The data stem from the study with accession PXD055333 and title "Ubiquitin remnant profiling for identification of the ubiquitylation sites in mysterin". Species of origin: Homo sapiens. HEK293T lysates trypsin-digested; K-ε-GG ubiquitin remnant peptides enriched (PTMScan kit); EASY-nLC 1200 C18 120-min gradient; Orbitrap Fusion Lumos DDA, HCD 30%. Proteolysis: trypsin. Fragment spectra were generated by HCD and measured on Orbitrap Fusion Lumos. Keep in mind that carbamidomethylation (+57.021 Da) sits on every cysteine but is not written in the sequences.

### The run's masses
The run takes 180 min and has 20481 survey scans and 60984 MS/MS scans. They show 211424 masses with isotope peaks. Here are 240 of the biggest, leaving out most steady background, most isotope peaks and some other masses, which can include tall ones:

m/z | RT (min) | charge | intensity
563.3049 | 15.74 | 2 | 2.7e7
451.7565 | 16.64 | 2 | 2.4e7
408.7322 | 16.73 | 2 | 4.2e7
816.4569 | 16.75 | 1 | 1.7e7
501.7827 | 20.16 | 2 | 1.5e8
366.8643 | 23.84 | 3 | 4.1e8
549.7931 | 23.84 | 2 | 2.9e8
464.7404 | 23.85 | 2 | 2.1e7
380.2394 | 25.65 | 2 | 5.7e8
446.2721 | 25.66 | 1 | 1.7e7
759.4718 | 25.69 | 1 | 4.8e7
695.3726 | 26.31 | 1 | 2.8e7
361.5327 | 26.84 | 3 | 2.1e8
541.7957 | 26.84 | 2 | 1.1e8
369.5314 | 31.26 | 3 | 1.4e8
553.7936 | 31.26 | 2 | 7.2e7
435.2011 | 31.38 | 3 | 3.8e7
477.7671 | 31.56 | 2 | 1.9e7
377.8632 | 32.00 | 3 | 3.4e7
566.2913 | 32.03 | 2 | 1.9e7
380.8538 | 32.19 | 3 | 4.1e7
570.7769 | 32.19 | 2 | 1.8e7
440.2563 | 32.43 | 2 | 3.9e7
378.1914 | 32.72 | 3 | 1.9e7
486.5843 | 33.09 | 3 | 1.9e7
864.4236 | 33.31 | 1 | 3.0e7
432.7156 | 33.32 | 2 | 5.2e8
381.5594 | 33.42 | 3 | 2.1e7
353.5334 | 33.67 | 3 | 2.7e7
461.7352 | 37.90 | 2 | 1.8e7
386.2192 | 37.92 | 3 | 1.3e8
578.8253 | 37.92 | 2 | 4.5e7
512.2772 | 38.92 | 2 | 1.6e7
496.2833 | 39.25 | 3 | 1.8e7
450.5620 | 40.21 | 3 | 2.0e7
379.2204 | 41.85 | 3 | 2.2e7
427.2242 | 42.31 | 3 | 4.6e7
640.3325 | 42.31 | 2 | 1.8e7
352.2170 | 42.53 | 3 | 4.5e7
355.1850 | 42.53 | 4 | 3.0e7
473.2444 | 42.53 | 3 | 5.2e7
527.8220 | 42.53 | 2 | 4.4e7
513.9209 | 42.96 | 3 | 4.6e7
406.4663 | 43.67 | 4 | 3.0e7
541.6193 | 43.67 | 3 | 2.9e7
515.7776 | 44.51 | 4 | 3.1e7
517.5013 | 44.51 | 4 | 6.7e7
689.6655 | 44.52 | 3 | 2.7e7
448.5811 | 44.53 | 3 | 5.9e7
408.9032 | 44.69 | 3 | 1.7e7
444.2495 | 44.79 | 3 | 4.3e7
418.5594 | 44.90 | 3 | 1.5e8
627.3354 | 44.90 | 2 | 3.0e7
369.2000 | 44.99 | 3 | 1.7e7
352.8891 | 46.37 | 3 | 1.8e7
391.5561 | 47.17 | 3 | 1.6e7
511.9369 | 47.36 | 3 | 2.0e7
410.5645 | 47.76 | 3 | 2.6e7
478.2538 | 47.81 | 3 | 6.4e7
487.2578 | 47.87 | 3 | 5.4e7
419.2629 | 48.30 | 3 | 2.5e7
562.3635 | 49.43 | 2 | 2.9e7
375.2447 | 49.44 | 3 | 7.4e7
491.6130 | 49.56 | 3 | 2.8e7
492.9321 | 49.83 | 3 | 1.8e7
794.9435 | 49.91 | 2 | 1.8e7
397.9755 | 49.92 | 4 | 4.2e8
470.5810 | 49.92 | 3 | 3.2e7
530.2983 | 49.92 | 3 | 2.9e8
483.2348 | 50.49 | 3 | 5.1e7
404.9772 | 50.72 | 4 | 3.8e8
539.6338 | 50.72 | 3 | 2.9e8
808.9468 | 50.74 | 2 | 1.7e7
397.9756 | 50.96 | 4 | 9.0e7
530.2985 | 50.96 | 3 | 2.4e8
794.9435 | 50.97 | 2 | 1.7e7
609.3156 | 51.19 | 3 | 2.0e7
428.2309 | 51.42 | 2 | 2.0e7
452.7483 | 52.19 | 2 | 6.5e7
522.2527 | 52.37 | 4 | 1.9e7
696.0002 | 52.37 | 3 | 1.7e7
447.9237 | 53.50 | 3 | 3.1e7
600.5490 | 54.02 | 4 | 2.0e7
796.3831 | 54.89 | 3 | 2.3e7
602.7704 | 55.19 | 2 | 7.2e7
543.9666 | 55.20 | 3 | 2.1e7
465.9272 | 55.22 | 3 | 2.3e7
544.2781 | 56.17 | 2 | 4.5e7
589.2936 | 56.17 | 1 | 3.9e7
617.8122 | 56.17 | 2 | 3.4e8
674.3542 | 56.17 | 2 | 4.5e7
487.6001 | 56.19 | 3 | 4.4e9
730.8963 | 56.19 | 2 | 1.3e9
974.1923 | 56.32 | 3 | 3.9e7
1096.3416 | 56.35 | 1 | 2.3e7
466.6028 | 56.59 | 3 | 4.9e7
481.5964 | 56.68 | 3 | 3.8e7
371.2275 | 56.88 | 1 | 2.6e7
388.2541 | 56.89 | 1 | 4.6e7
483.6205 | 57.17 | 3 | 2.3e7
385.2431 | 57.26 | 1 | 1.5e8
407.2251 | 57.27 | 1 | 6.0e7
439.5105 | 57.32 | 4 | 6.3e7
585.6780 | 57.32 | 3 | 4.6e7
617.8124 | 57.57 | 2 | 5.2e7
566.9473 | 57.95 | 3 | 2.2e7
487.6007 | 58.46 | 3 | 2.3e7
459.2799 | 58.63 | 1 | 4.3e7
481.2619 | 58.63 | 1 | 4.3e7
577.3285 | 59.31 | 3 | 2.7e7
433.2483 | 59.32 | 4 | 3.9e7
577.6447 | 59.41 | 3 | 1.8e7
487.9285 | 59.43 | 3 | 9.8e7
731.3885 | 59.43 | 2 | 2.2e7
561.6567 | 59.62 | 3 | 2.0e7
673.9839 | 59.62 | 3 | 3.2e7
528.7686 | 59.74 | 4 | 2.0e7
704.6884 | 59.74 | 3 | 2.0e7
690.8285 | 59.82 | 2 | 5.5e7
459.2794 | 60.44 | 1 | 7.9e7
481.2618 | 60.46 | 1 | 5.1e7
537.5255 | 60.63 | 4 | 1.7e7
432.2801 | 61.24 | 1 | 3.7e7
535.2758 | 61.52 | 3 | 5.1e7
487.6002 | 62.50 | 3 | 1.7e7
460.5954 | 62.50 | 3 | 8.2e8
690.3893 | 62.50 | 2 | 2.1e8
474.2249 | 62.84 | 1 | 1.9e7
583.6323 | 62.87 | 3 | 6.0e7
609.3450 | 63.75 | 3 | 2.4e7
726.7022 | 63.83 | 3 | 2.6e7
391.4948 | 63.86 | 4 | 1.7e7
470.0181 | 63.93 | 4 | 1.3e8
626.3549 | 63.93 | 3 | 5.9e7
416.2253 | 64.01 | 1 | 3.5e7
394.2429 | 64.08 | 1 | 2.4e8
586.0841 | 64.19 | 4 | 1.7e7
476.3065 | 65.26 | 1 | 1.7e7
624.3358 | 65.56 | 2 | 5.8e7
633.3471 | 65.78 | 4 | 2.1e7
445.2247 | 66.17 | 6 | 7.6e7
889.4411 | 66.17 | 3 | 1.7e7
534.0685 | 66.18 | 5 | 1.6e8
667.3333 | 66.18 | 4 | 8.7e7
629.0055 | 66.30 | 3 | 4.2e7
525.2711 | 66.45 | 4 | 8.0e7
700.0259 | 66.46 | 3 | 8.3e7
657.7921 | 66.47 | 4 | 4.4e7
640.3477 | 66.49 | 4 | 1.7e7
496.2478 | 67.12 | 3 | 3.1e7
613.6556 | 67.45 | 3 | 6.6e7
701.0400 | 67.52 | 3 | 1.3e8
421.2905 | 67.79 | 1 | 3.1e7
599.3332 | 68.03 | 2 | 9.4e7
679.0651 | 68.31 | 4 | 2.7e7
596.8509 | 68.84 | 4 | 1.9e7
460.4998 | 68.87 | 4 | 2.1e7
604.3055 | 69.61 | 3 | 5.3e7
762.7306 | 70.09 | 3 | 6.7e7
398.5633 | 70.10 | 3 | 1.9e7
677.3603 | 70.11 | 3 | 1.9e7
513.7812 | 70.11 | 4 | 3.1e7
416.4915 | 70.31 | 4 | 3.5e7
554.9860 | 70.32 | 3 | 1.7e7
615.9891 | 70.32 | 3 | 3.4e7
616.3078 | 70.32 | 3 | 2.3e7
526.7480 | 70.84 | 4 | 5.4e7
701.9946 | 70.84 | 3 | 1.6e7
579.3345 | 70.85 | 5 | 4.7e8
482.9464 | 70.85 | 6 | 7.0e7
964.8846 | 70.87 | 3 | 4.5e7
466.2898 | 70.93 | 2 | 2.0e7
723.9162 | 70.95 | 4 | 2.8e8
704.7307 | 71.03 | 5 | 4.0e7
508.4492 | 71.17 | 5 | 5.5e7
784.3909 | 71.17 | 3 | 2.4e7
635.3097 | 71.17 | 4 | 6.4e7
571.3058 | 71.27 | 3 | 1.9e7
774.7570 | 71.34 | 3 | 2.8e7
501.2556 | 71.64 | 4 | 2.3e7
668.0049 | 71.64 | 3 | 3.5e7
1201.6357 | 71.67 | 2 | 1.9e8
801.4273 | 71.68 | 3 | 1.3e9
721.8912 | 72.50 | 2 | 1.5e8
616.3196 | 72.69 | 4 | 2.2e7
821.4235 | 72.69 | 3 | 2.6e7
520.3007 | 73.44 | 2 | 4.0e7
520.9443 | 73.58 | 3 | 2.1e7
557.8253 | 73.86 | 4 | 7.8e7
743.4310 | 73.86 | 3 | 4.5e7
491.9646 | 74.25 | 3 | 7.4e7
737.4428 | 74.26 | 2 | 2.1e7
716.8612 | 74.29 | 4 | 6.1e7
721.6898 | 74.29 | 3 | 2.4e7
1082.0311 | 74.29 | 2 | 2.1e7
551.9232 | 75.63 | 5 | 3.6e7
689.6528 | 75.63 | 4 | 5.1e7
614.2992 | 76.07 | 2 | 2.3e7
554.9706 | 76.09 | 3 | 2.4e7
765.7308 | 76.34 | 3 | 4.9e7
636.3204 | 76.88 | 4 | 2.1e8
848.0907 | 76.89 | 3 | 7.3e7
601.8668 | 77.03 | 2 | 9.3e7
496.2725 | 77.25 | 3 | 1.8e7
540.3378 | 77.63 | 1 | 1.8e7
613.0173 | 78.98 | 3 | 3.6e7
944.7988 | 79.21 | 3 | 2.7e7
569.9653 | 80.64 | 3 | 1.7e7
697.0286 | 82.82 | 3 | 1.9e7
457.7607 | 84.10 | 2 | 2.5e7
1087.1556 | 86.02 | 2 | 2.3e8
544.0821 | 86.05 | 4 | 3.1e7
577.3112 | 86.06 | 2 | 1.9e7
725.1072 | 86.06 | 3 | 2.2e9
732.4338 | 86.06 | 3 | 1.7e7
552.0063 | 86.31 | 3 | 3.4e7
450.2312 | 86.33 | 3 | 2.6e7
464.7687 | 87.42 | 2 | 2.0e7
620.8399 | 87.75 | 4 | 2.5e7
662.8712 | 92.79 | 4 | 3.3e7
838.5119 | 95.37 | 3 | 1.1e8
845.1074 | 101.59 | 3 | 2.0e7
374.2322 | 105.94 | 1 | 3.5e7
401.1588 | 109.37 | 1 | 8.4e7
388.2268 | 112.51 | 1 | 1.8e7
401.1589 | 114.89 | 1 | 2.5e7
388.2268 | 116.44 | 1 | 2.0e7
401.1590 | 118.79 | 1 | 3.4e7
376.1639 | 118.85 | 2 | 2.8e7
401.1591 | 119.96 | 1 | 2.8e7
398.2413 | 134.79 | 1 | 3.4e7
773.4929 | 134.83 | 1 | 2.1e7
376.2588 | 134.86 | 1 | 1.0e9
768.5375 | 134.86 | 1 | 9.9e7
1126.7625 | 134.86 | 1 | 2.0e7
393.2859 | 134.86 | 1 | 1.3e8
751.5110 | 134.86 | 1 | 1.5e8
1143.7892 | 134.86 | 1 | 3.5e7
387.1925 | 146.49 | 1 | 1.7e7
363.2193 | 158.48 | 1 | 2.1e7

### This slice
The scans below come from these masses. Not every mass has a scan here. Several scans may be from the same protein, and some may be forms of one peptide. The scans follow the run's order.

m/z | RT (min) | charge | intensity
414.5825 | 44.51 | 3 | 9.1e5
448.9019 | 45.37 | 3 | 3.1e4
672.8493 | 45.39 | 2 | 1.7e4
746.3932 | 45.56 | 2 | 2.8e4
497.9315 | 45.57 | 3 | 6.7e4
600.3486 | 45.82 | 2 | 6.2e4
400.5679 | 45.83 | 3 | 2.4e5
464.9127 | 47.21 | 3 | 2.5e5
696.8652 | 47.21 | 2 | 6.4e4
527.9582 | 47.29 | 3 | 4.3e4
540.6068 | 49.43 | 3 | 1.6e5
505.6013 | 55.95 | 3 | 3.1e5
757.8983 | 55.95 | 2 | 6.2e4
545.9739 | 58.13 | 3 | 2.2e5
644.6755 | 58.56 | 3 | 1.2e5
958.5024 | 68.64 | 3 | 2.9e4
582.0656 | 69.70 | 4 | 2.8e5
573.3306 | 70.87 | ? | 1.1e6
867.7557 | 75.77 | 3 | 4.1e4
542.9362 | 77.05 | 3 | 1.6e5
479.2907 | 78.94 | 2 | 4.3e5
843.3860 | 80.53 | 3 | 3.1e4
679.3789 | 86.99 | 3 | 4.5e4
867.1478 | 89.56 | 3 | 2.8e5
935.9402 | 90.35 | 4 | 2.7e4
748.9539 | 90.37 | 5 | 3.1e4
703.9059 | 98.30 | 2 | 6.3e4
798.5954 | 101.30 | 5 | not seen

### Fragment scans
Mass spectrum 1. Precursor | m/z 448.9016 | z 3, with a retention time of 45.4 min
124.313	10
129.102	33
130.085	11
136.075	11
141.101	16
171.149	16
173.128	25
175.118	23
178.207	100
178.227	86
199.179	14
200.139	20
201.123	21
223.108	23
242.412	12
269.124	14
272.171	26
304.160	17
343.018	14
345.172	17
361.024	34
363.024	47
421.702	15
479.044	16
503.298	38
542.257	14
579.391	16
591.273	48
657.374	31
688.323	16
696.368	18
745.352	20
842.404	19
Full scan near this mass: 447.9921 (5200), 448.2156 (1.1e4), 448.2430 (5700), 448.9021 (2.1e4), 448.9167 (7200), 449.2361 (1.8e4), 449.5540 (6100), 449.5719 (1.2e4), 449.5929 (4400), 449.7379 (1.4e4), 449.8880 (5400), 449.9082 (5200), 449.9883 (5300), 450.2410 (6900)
Ion assignments:
175.118	y1 +R
304.160	y2 +E
591.273	y5 +GTE
688.323	y6 +P
745.352	y7 +G
842.404	y8 +P
421.702	y8^2
503.298	b3 +K[+114.0429]FL
657.374	b5 +PG
Peptide call: K[+114.0429]FLPGPGTEER (0.99)
Source protein: Thiamine-triphosphatase (THTPA, Q9BU02)

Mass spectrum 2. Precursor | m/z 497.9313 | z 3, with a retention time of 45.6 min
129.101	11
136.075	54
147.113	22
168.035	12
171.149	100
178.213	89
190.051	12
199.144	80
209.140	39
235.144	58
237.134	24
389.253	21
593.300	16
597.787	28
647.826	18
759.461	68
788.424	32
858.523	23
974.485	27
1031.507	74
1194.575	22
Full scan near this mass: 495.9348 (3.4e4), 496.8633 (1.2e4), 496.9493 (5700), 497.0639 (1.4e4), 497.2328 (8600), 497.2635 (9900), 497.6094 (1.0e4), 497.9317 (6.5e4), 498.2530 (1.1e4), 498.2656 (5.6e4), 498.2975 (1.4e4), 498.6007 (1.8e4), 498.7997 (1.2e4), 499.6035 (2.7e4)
Ion assignments:
147.113	y1 +K
389.253	y2 +K[+114.0429]
788.424	y6
974.485	y8 +GE
1031.507	y9 +G
1194.575	y10 +Y
597.787	y10^2
199.144	b2 +VV
129.101	y1-H2O
171.149	a2
136.075	Y immonium
Peptide call: VVVYGGEGDNLK[+114.0429]K (0.99)
Source protein: E3 ubiquitin-protein ligase HECTD3 (HECTD3, Q5T447)

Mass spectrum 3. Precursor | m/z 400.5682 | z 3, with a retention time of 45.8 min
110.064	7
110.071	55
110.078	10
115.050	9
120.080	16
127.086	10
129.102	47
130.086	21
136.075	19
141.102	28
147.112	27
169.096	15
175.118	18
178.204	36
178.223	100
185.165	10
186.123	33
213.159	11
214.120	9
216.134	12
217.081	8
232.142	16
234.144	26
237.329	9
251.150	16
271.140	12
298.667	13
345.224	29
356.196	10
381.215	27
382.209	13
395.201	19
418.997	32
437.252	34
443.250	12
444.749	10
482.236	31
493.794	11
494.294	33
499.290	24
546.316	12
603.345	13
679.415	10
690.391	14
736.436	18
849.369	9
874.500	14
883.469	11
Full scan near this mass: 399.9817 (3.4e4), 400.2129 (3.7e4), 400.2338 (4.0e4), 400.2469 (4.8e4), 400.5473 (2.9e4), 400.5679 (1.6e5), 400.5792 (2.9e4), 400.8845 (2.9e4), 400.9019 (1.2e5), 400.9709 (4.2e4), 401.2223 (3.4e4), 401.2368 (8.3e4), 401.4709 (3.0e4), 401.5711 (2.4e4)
Ion assignments:
147.112	y1 +K
234.144	y2 +S
381.215	y3 +F
494.294	y4 +I
736.436	y5 +K[+114.0429]
437.252	y6^2 +H
493.794	y7^2 +I
214.120	b2 +NV
129.102	y1-H2O
130.086	y1-NH3
216.134	y2-H2O
186.123	a2
110.071	H immonium
120.080	F immonium
Peptide call: NVIHK[+114.0429]IFSK (0.99)
Source protein: Eukaryotic translation initiation factor 3 subunit B (EIF3B, P55884)

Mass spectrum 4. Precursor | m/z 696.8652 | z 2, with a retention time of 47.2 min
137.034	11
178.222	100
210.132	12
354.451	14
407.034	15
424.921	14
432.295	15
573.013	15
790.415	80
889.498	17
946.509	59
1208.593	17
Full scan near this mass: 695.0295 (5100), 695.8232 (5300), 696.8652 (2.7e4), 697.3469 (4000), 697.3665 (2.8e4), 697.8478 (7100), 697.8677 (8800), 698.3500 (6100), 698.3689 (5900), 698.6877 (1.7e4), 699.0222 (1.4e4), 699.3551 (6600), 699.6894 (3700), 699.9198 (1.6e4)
Ion assignments:
790.415	y6
889.498	y7 +V
946.509	y8 +G
1208.593	y10 +DF
Peptide call: LADFGVSAK[+114.0429]NTR (0.90)
Source protein: STE20-like serine/threonine-protein kinase (SLK, Q9H2G2)

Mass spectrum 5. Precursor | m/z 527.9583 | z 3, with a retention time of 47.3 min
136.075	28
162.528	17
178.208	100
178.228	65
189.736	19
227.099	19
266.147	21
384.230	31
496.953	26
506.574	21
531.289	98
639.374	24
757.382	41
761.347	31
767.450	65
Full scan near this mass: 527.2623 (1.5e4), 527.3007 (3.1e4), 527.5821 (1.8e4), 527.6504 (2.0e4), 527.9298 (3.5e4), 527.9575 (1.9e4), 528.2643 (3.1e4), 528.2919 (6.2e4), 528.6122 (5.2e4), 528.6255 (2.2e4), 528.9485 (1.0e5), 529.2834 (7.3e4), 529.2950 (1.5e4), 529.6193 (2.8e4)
Ion assignments:
531.289	y5
266.147	y5^2
757.382	y7 +PE
639.374	b5
Peptide call: K[+114.0429]PVSIVSPEPGTTR (0.60)
Source protein: 5-taurinomethyluridine-[tRNA] synthase subunit GTPB3, mitochondrial (GTPBP3, Q969Y2), if the peptide is right

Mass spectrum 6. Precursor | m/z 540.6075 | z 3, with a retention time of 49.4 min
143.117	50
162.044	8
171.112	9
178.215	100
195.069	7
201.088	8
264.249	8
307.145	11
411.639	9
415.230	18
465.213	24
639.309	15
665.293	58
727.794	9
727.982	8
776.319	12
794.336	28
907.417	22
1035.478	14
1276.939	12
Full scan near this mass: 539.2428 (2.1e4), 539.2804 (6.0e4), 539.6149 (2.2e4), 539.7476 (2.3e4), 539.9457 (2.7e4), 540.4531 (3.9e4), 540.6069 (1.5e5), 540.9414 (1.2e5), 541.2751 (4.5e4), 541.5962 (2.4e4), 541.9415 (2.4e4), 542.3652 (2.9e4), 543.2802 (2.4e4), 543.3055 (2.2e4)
Ion assignments:
307.145	y2 +CK
465.213	y4 +TG
665.293	y6 +AE
794.336	y7 +E
907.417	y8 +L
1035.478	y9 +Q
639.309	y10^2 +K[+114.0429]
171.112	b2 +GL
776.319	y7-H2O
143.117	a2
201.088	EA internal
415.230	TAK[+114.0429] internal
Peptide call: GLTAK[+114.0429]QLEAETGCK (0.99)
Source protein: KH domain-containing RNA-binding protein QKI (QKI, Q96PU8)

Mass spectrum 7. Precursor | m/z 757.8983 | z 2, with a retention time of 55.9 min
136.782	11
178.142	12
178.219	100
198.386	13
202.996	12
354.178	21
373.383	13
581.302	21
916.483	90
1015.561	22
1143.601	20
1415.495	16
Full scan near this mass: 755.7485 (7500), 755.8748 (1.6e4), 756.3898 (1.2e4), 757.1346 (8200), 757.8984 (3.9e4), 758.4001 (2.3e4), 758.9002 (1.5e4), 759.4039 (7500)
Ion assignments:
916.483	y8
1015.561	y9 +V
1143.601	y10 +Q
354.178	b2-H2O
581.302	b4-H2O
Peptide call: EK[+114.0429]QVPVDVVEMK (0.90)
Source protein: Eukaryotic translation initiation factor 3 subunit B (EIF3B, P55884)

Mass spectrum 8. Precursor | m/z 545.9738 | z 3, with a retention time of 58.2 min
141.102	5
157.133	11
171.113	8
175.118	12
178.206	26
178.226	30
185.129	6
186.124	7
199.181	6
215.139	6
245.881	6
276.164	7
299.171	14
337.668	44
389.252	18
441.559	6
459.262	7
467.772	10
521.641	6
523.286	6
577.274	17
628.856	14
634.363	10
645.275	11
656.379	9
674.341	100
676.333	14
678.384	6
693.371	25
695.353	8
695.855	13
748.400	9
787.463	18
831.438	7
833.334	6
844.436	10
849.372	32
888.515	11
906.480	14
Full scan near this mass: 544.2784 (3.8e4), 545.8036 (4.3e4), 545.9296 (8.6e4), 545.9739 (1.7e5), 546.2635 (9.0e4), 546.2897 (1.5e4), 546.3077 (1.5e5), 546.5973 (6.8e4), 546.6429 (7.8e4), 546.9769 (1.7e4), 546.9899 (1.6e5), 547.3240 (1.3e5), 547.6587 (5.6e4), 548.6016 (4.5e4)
Ion assignments:
175.118	y1 +R
276.164	y2 +T
389.252	y3 +I
787.463	y7
888.515	y8 +T
748.400	b5
186.124	y3-H2O^2
656.379	y6-H2O
831.438	b6-H2O
Peptide call: KTEFK[+114.0429]TLEGVITR (0.50); alternatively K[+114.0429]TEFKTLEGVITR (0.40)
Same sequence; the site is what is uncertain.
Source protein: DNA repair protein RAD50 (RAD50, Q92878)

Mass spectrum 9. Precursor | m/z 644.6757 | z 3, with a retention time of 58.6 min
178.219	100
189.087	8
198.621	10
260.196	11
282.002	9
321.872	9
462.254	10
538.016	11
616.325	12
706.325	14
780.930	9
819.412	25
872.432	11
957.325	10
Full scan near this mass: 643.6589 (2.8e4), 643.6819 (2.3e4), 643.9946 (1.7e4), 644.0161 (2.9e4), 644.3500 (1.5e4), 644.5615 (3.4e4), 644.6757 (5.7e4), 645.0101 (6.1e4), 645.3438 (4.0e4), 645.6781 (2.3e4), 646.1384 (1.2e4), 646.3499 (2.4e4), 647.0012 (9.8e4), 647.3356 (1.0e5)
Ion assignments:
260.196	y2 +LK
462.254	y4 +SD
706.325	y6 +ED
819.412	y7 +L
189.087	b2 +ST
Peptide call: STMKPVQK[+114.0429]VLEDSDLK (0.60); alternatively STMK[+114.0429]PVQKVLEDSDLK (0.25)
Same sequence; the site is what is uncertain.
Source protein: Endoplasmic reticulum chaperone BiP (HSPA5, P11021)

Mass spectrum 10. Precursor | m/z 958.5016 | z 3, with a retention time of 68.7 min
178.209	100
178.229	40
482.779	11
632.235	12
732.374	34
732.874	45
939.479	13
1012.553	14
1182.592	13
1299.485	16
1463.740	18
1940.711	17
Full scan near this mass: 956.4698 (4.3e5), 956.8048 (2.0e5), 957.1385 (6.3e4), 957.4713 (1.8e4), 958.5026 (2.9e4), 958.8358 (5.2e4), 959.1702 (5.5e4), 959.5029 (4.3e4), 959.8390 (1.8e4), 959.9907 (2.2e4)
Ion assignments:
1182.592	y11
1463.740	y14 +PPS
732.374	y14^2
939.479	y9-NH3
732.874	y14^2 13C
Peptide call: LEQLVQEQLK[+114.0429]SPPSPELQGPPSTEK (0.60)
Source protein: Bcl-2-like protein 12 (BCL2L12, Q9HB09), if the peptide is right

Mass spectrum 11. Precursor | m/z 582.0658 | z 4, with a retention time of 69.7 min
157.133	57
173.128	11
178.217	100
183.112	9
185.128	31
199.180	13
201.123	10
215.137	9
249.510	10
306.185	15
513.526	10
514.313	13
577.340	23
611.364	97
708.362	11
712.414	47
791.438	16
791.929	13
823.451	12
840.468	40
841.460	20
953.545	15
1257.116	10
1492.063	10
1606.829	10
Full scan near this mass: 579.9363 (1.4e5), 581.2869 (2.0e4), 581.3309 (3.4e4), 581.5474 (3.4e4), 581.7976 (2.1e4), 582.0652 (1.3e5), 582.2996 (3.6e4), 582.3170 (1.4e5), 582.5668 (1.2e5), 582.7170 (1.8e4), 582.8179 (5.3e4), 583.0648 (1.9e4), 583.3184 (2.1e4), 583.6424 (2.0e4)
Ion assignments:
514.313	y5
611.364	y6 +P
306.185	y6^2
712.414	y7 +T
840.468	y8 +Q
953.545	y9 +L
577.340	y11^2 +SL
791.438	y15^2
185.128	b2 +AL
823.451	y8-NH3
157.133	a2
173.128	SL-CO internal
183.112	SL-H2O internal
201.123	SL internal
Peptide call: ALETSK[+114.0429]ADLESLLQTPGGKPR (0.90)
Source protein: Condensin-2 complex subunit G2 (NCAPG2, Q86XI2)

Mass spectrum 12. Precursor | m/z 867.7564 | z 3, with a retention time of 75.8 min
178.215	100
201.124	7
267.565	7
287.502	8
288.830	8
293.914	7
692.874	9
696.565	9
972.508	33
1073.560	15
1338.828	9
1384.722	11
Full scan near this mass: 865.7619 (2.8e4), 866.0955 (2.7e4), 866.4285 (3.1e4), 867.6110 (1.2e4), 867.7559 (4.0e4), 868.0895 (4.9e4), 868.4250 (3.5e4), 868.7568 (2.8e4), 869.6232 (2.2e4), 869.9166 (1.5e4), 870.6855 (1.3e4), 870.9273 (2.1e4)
Ion assignments:
972.508	y7
1073.560	y8 +T
1384.722	y11 +PTL
692.874	y11^2
Peptide call: ALSDDGVSDLEDPTLTPLK[+114.0429]DTER (0.60)
Source protein: Gasdermin-E (GSDME, O60443), if the peptide is right

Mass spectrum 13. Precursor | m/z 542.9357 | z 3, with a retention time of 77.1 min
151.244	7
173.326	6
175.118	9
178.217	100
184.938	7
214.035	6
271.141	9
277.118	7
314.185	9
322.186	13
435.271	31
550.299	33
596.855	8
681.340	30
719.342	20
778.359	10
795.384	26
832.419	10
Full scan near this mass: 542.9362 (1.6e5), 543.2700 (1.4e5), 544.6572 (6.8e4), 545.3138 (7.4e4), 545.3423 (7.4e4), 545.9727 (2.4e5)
Ion assignments:
175.118	y1 +R
322.186	y2 +F
435.271	y3 +L
550.299	y4 +D
681.340	y5 +M
795.384	y6 +N
314.185	b2 +AK[+114.0429]
719.342	b5 +FEE
832.419	b6 +L
778.359	y6-NH3
277.118	FE internal
Peptide call: AK[+114.0429]FEELNMDLFR (0.99)
Source protein: Endoplasmic reticulum chaperone BiP (HSPA5, P11021)

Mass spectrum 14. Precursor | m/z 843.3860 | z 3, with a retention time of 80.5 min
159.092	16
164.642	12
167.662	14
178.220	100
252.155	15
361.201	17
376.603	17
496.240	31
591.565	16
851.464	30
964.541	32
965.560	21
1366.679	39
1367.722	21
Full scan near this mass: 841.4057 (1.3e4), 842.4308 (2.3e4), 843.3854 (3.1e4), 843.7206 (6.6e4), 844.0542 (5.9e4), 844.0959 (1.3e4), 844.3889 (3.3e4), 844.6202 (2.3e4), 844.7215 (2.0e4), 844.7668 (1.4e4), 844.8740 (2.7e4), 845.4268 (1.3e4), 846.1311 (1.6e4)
Ion assignments:
496.240	y4
851.464	y6 +IK[+114.0429]
964.541	y7 +L
1366.679	y11
159.092	W immonium
Peptide call: GTGQSDDSDIWDDTALIK[+114.0429]AYDK (0.60)
Source protein: Survival motor neuron protein (SMN1, Q16637), if the peptide is right

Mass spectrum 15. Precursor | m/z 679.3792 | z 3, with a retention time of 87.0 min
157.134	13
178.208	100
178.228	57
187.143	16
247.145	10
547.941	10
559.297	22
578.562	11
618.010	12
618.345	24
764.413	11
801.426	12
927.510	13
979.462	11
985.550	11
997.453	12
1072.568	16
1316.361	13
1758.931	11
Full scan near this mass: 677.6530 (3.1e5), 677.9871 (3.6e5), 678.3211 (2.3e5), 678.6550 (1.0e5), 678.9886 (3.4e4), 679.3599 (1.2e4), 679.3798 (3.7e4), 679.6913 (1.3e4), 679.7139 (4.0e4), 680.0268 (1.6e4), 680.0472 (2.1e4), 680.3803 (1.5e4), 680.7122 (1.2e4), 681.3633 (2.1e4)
Ion assignments:
559.297	y6
801.426	y7 +K[+114.0429]
985.550	y9 +AL
1072.568	y10 +S
618.010	y17^3
157.134	a2
618.345	y17^3 13C
Peptide call: ALPELQQALSALK[+114.0429]QAGGAR (0.60)
Source protein: NAD(+) hydrolase SARM1 (SARM1, Q6SZW1), if the peptide is right

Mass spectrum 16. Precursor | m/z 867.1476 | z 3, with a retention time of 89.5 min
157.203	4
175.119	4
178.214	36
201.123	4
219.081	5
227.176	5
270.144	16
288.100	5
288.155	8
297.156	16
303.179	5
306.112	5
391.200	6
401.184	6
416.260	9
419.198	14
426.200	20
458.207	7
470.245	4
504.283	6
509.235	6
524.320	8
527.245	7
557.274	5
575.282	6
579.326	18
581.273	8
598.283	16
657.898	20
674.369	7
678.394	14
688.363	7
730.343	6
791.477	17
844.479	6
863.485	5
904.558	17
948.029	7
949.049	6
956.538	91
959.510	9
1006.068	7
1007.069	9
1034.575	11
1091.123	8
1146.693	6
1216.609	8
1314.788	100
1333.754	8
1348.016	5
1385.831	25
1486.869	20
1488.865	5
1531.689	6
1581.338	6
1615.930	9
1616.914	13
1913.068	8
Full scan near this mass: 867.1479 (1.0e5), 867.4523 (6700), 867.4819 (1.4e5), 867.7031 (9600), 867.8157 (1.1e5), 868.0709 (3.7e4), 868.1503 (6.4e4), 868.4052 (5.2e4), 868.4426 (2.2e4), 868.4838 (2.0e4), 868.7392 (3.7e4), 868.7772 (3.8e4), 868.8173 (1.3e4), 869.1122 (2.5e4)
Ion assignments:
175.119	y1 +R
303.179	y2 +Q
416.260	y3 +L
579.326	y4 +Y
678.394	y5 +V
791.477	y6 +I
904.558	y7 +L
1146.693	y8 +K[+114.0429]
1314.788	y10 +PA
657.898	y10^2
1385.831	y11 +A
1486.869	y12 +T
1615.930	y13 +E
956.538	y16^2 +PAQ
1006.068	y17^2 +V
1034.575	y18^2 +G
1091.123	y19^2 +L
201.123	b2 +LS
288.155	b3 +S
419.198	b4 +M
688.363	b7 +LGV
863.485	y14-H2O^2
948.029	y16-NH3^2
270.144	b3-H2O
401.184	b4-H2O
391.200	a4
219.081	SM internal
227.176	LI internal
288.100	SSM-H2O internal
297.156	PAQ internal
306.112	SSM internal
426.200	PAQE internal
504.283	VYLQ internal
524.320	PAK[+114.0429]L internal
527.245	PAQET internal
598.283	PAQETA internal
Peptide call: LSSMLGVPAQETAPAK[+114.0429]LIVYLQR (0.99)
Source protein: Thiamine-triphosphatase (THTPA, Q9BU02)

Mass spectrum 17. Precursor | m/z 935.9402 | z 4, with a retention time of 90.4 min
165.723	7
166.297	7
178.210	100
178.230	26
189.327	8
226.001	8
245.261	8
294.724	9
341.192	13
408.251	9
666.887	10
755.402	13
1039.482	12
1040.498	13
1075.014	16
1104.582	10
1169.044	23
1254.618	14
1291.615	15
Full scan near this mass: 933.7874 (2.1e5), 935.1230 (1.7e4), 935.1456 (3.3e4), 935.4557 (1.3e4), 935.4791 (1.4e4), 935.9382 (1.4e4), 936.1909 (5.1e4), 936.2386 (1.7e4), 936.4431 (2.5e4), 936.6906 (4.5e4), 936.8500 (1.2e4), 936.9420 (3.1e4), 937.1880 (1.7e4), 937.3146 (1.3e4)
Ion assignments:
341.192	y3 +HGK
1039.482	y17^2
1075.014	y18^2 +A
1169.044	y20^2 +GM
755.402	b6
1291.615	b12
Peptide call: RMWPLAFGSGMGLGMAYSNCQHDFQAPYLLHGK (0.60)
Source protein: MICOS complex subunit MIC10 (MICOS10, Q5TGZ0), if the peptide is right

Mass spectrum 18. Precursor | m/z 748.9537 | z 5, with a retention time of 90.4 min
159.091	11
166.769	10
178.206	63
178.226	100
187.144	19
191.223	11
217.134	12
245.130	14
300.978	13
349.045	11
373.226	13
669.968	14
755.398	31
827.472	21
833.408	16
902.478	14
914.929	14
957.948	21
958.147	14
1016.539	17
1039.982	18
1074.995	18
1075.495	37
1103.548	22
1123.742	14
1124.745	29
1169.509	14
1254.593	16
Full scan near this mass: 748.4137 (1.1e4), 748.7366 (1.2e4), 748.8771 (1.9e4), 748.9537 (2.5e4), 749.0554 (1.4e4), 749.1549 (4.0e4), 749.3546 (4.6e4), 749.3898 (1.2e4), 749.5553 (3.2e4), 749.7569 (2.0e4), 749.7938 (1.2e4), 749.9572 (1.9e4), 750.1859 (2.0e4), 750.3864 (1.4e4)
Ion assignments:
827.472	y7
957.948	y16^2
1074.995	y18^2 +AY
755.398	b6
902.478	b7 +F
1103.548	b10 +GSG
159.091	W immonium
1075.495	y18^2 13C
Peptide call: RMWPLAFGSGMGLGMAYSNCQHDFQAPYLLHGK (0.60)
Source protein: MICOS complex subunit MIC10 (MICOS10, Q5TGZ0), if the peptide is right

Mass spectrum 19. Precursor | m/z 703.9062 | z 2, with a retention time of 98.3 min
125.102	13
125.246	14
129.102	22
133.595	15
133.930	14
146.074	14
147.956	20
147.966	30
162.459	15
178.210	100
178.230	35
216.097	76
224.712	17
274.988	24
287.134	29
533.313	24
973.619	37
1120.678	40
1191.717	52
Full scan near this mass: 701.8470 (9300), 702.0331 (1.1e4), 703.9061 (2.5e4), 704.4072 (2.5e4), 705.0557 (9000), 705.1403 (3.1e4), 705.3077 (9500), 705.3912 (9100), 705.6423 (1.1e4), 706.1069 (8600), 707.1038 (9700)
Ion assignments:
533.313	y4
973.619	y8
1120.678	y9 +F
1191.717	y10 +A
216.097	b2 +SQ
287.134	b3 +A
129.102	y1-H2O
Peptide call: SQAFTLLLWVTK (0.90)
Source protein: MMS19 nucleotide excision repair protein homolog (MMS19, Q96T76)

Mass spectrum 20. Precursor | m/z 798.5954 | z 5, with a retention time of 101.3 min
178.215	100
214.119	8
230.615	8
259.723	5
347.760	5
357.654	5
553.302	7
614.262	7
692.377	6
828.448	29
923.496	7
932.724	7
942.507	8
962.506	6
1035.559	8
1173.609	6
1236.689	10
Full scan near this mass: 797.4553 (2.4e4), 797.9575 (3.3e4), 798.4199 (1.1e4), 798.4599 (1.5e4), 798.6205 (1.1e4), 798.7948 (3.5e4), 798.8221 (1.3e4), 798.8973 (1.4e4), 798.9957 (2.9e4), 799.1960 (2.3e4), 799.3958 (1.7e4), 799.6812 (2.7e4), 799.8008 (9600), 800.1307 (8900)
Ion assignments:
828.448	y13^2
942.507	y15^2 +DI
1035.559	y16^2 +W
214.119	b2 +VN
Peptide call: VNLFTDFDKYMTISDEWDIPEK[+114.0429]QPFKDLGNLR (0.30); alternatively VNLFTDFDKYMTISDEWDIPEKQPFK[+114.0429]DLGNLR (0.30)
Same sequence; the site is what is uncertain.
Source protein: Eukaryotic translation initiation factor 3 subunit B (EIF3B, P55884), if the peptide is right

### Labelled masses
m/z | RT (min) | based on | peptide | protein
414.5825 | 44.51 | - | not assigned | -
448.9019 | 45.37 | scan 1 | K[+114.0429]FLPGPGTEER | THTPA
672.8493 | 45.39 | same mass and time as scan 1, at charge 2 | K[+114.0429]FLPGPGTEER | THTPA
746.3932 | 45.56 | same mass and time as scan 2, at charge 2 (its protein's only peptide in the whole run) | VVVYGGEGDNLK[+114.0429]K | HECTD3 (rests on one peptide)
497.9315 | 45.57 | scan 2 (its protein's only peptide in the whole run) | VVVYGGEGDNLK[+114.0429]K | HECTD3 (rests on one peptide)
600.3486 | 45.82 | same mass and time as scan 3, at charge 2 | NVIHK[+114.0429]IFSK | EIF3B
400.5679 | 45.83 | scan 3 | NVIHK[+114.0429]IFSK | EIF3B
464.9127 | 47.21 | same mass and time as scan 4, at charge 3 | LADFGVSAK[+114.0429]NTR | SLK
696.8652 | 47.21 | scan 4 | LADFGVSAK[+114.0429]NTR | SLK
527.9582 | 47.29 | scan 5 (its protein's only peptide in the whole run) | K[+114.0429]PVSIVSPEPGTTR (uncertain) | GTPBP3, if the peptide is right (rests on one peptide)
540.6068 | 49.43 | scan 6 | GLTAK[+114.0429]QLEAETGCK | QKI
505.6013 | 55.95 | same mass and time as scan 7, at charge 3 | EK[+114.0429]QVPVDVVEMK | EIF3B
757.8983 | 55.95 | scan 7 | EK[+114.0429]QVPVDVVEMK | EIF3B
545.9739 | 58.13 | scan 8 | KTEFK[+114.0429]TLEGVITR (site uncertain) | RAD50
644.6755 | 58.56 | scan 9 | STMKPVQK[+114.0429]VLEDSDLK (site uncertain) | HSPA5
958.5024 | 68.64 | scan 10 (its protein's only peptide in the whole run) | LEQLVQEQLK[+114.0429]SPPSPELQGPPSTEK (uncertain) | BCL2L12, if the peptide is right (rests on one peptide)
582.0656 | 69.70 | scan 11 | ALETSK[+114.0429]ADLESLLQTPGGKPR | NCAPG2
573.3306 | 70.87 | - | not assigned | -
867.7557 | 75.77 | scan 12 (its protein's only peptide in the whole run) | ALSDDGVSDLEDPTLTPLK[+114.0429]DTER (uncertain) | GSDME, if the peptide is right (rests on one peptide)
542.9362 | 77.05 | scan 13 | AK[+114.0429]FEELNMDLFR | HSPA5
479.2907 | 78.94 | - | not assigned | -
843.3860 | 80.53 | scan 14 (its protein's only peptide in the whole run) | GTGQSDDSDIWDDTALIK[+114.0429]AYDK (uncertain) | SMN1, if the peptide is right (rests on one peptide)
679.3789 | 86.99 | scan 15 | ALPELQQALSALK[+114.0429]QAGGAR (uncertain) | SARM1, if the peptide is right
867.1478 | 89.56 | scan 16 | LSSMLGVPAQETAPAK[+114.0429]LIVYLQR | THTPA
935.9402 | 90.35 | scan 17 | RMWPLAFGSGMGLGMAYSNCQHDFQAPYLLHGK (uncertain) | MICOS10, if the peptide is right
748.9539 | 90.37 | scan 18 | RMWPLAFGSGMGLGMAYSNCQHDFQAPYLLHGK (uncertain) | MICOS10, if the peptide is right
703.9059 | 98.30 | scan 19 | SQAFTLLLWVTK | MMS19
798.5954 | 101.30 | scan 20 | VNLFTDFDKYMTISDEWDIPEK[+114.0429]QPFKDLGNLR (only a guess) | EIF3B, if the peptide is right

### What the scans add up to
- Scans 1 and 16: 2 peptides of Thiamine-triphosphatase (THTPA, Q9BU02). These scans cover residues 11-21 and 178-200 of its 230 residues.
- Scans 3 and 7: 2 peptides of Eukaryotic translation initiation factor 3 subunit B (EIF3B, P55884). These scans cover residues 205-213 and 551-562 of its 814 residues. Scan 20 may belong here too.
- Scans 9 and 13: 2 peptides of Endoplasmic reticulum chaperone BiP (HSPA5, P11021). These scans cover residues 325-352 of its 654 residues.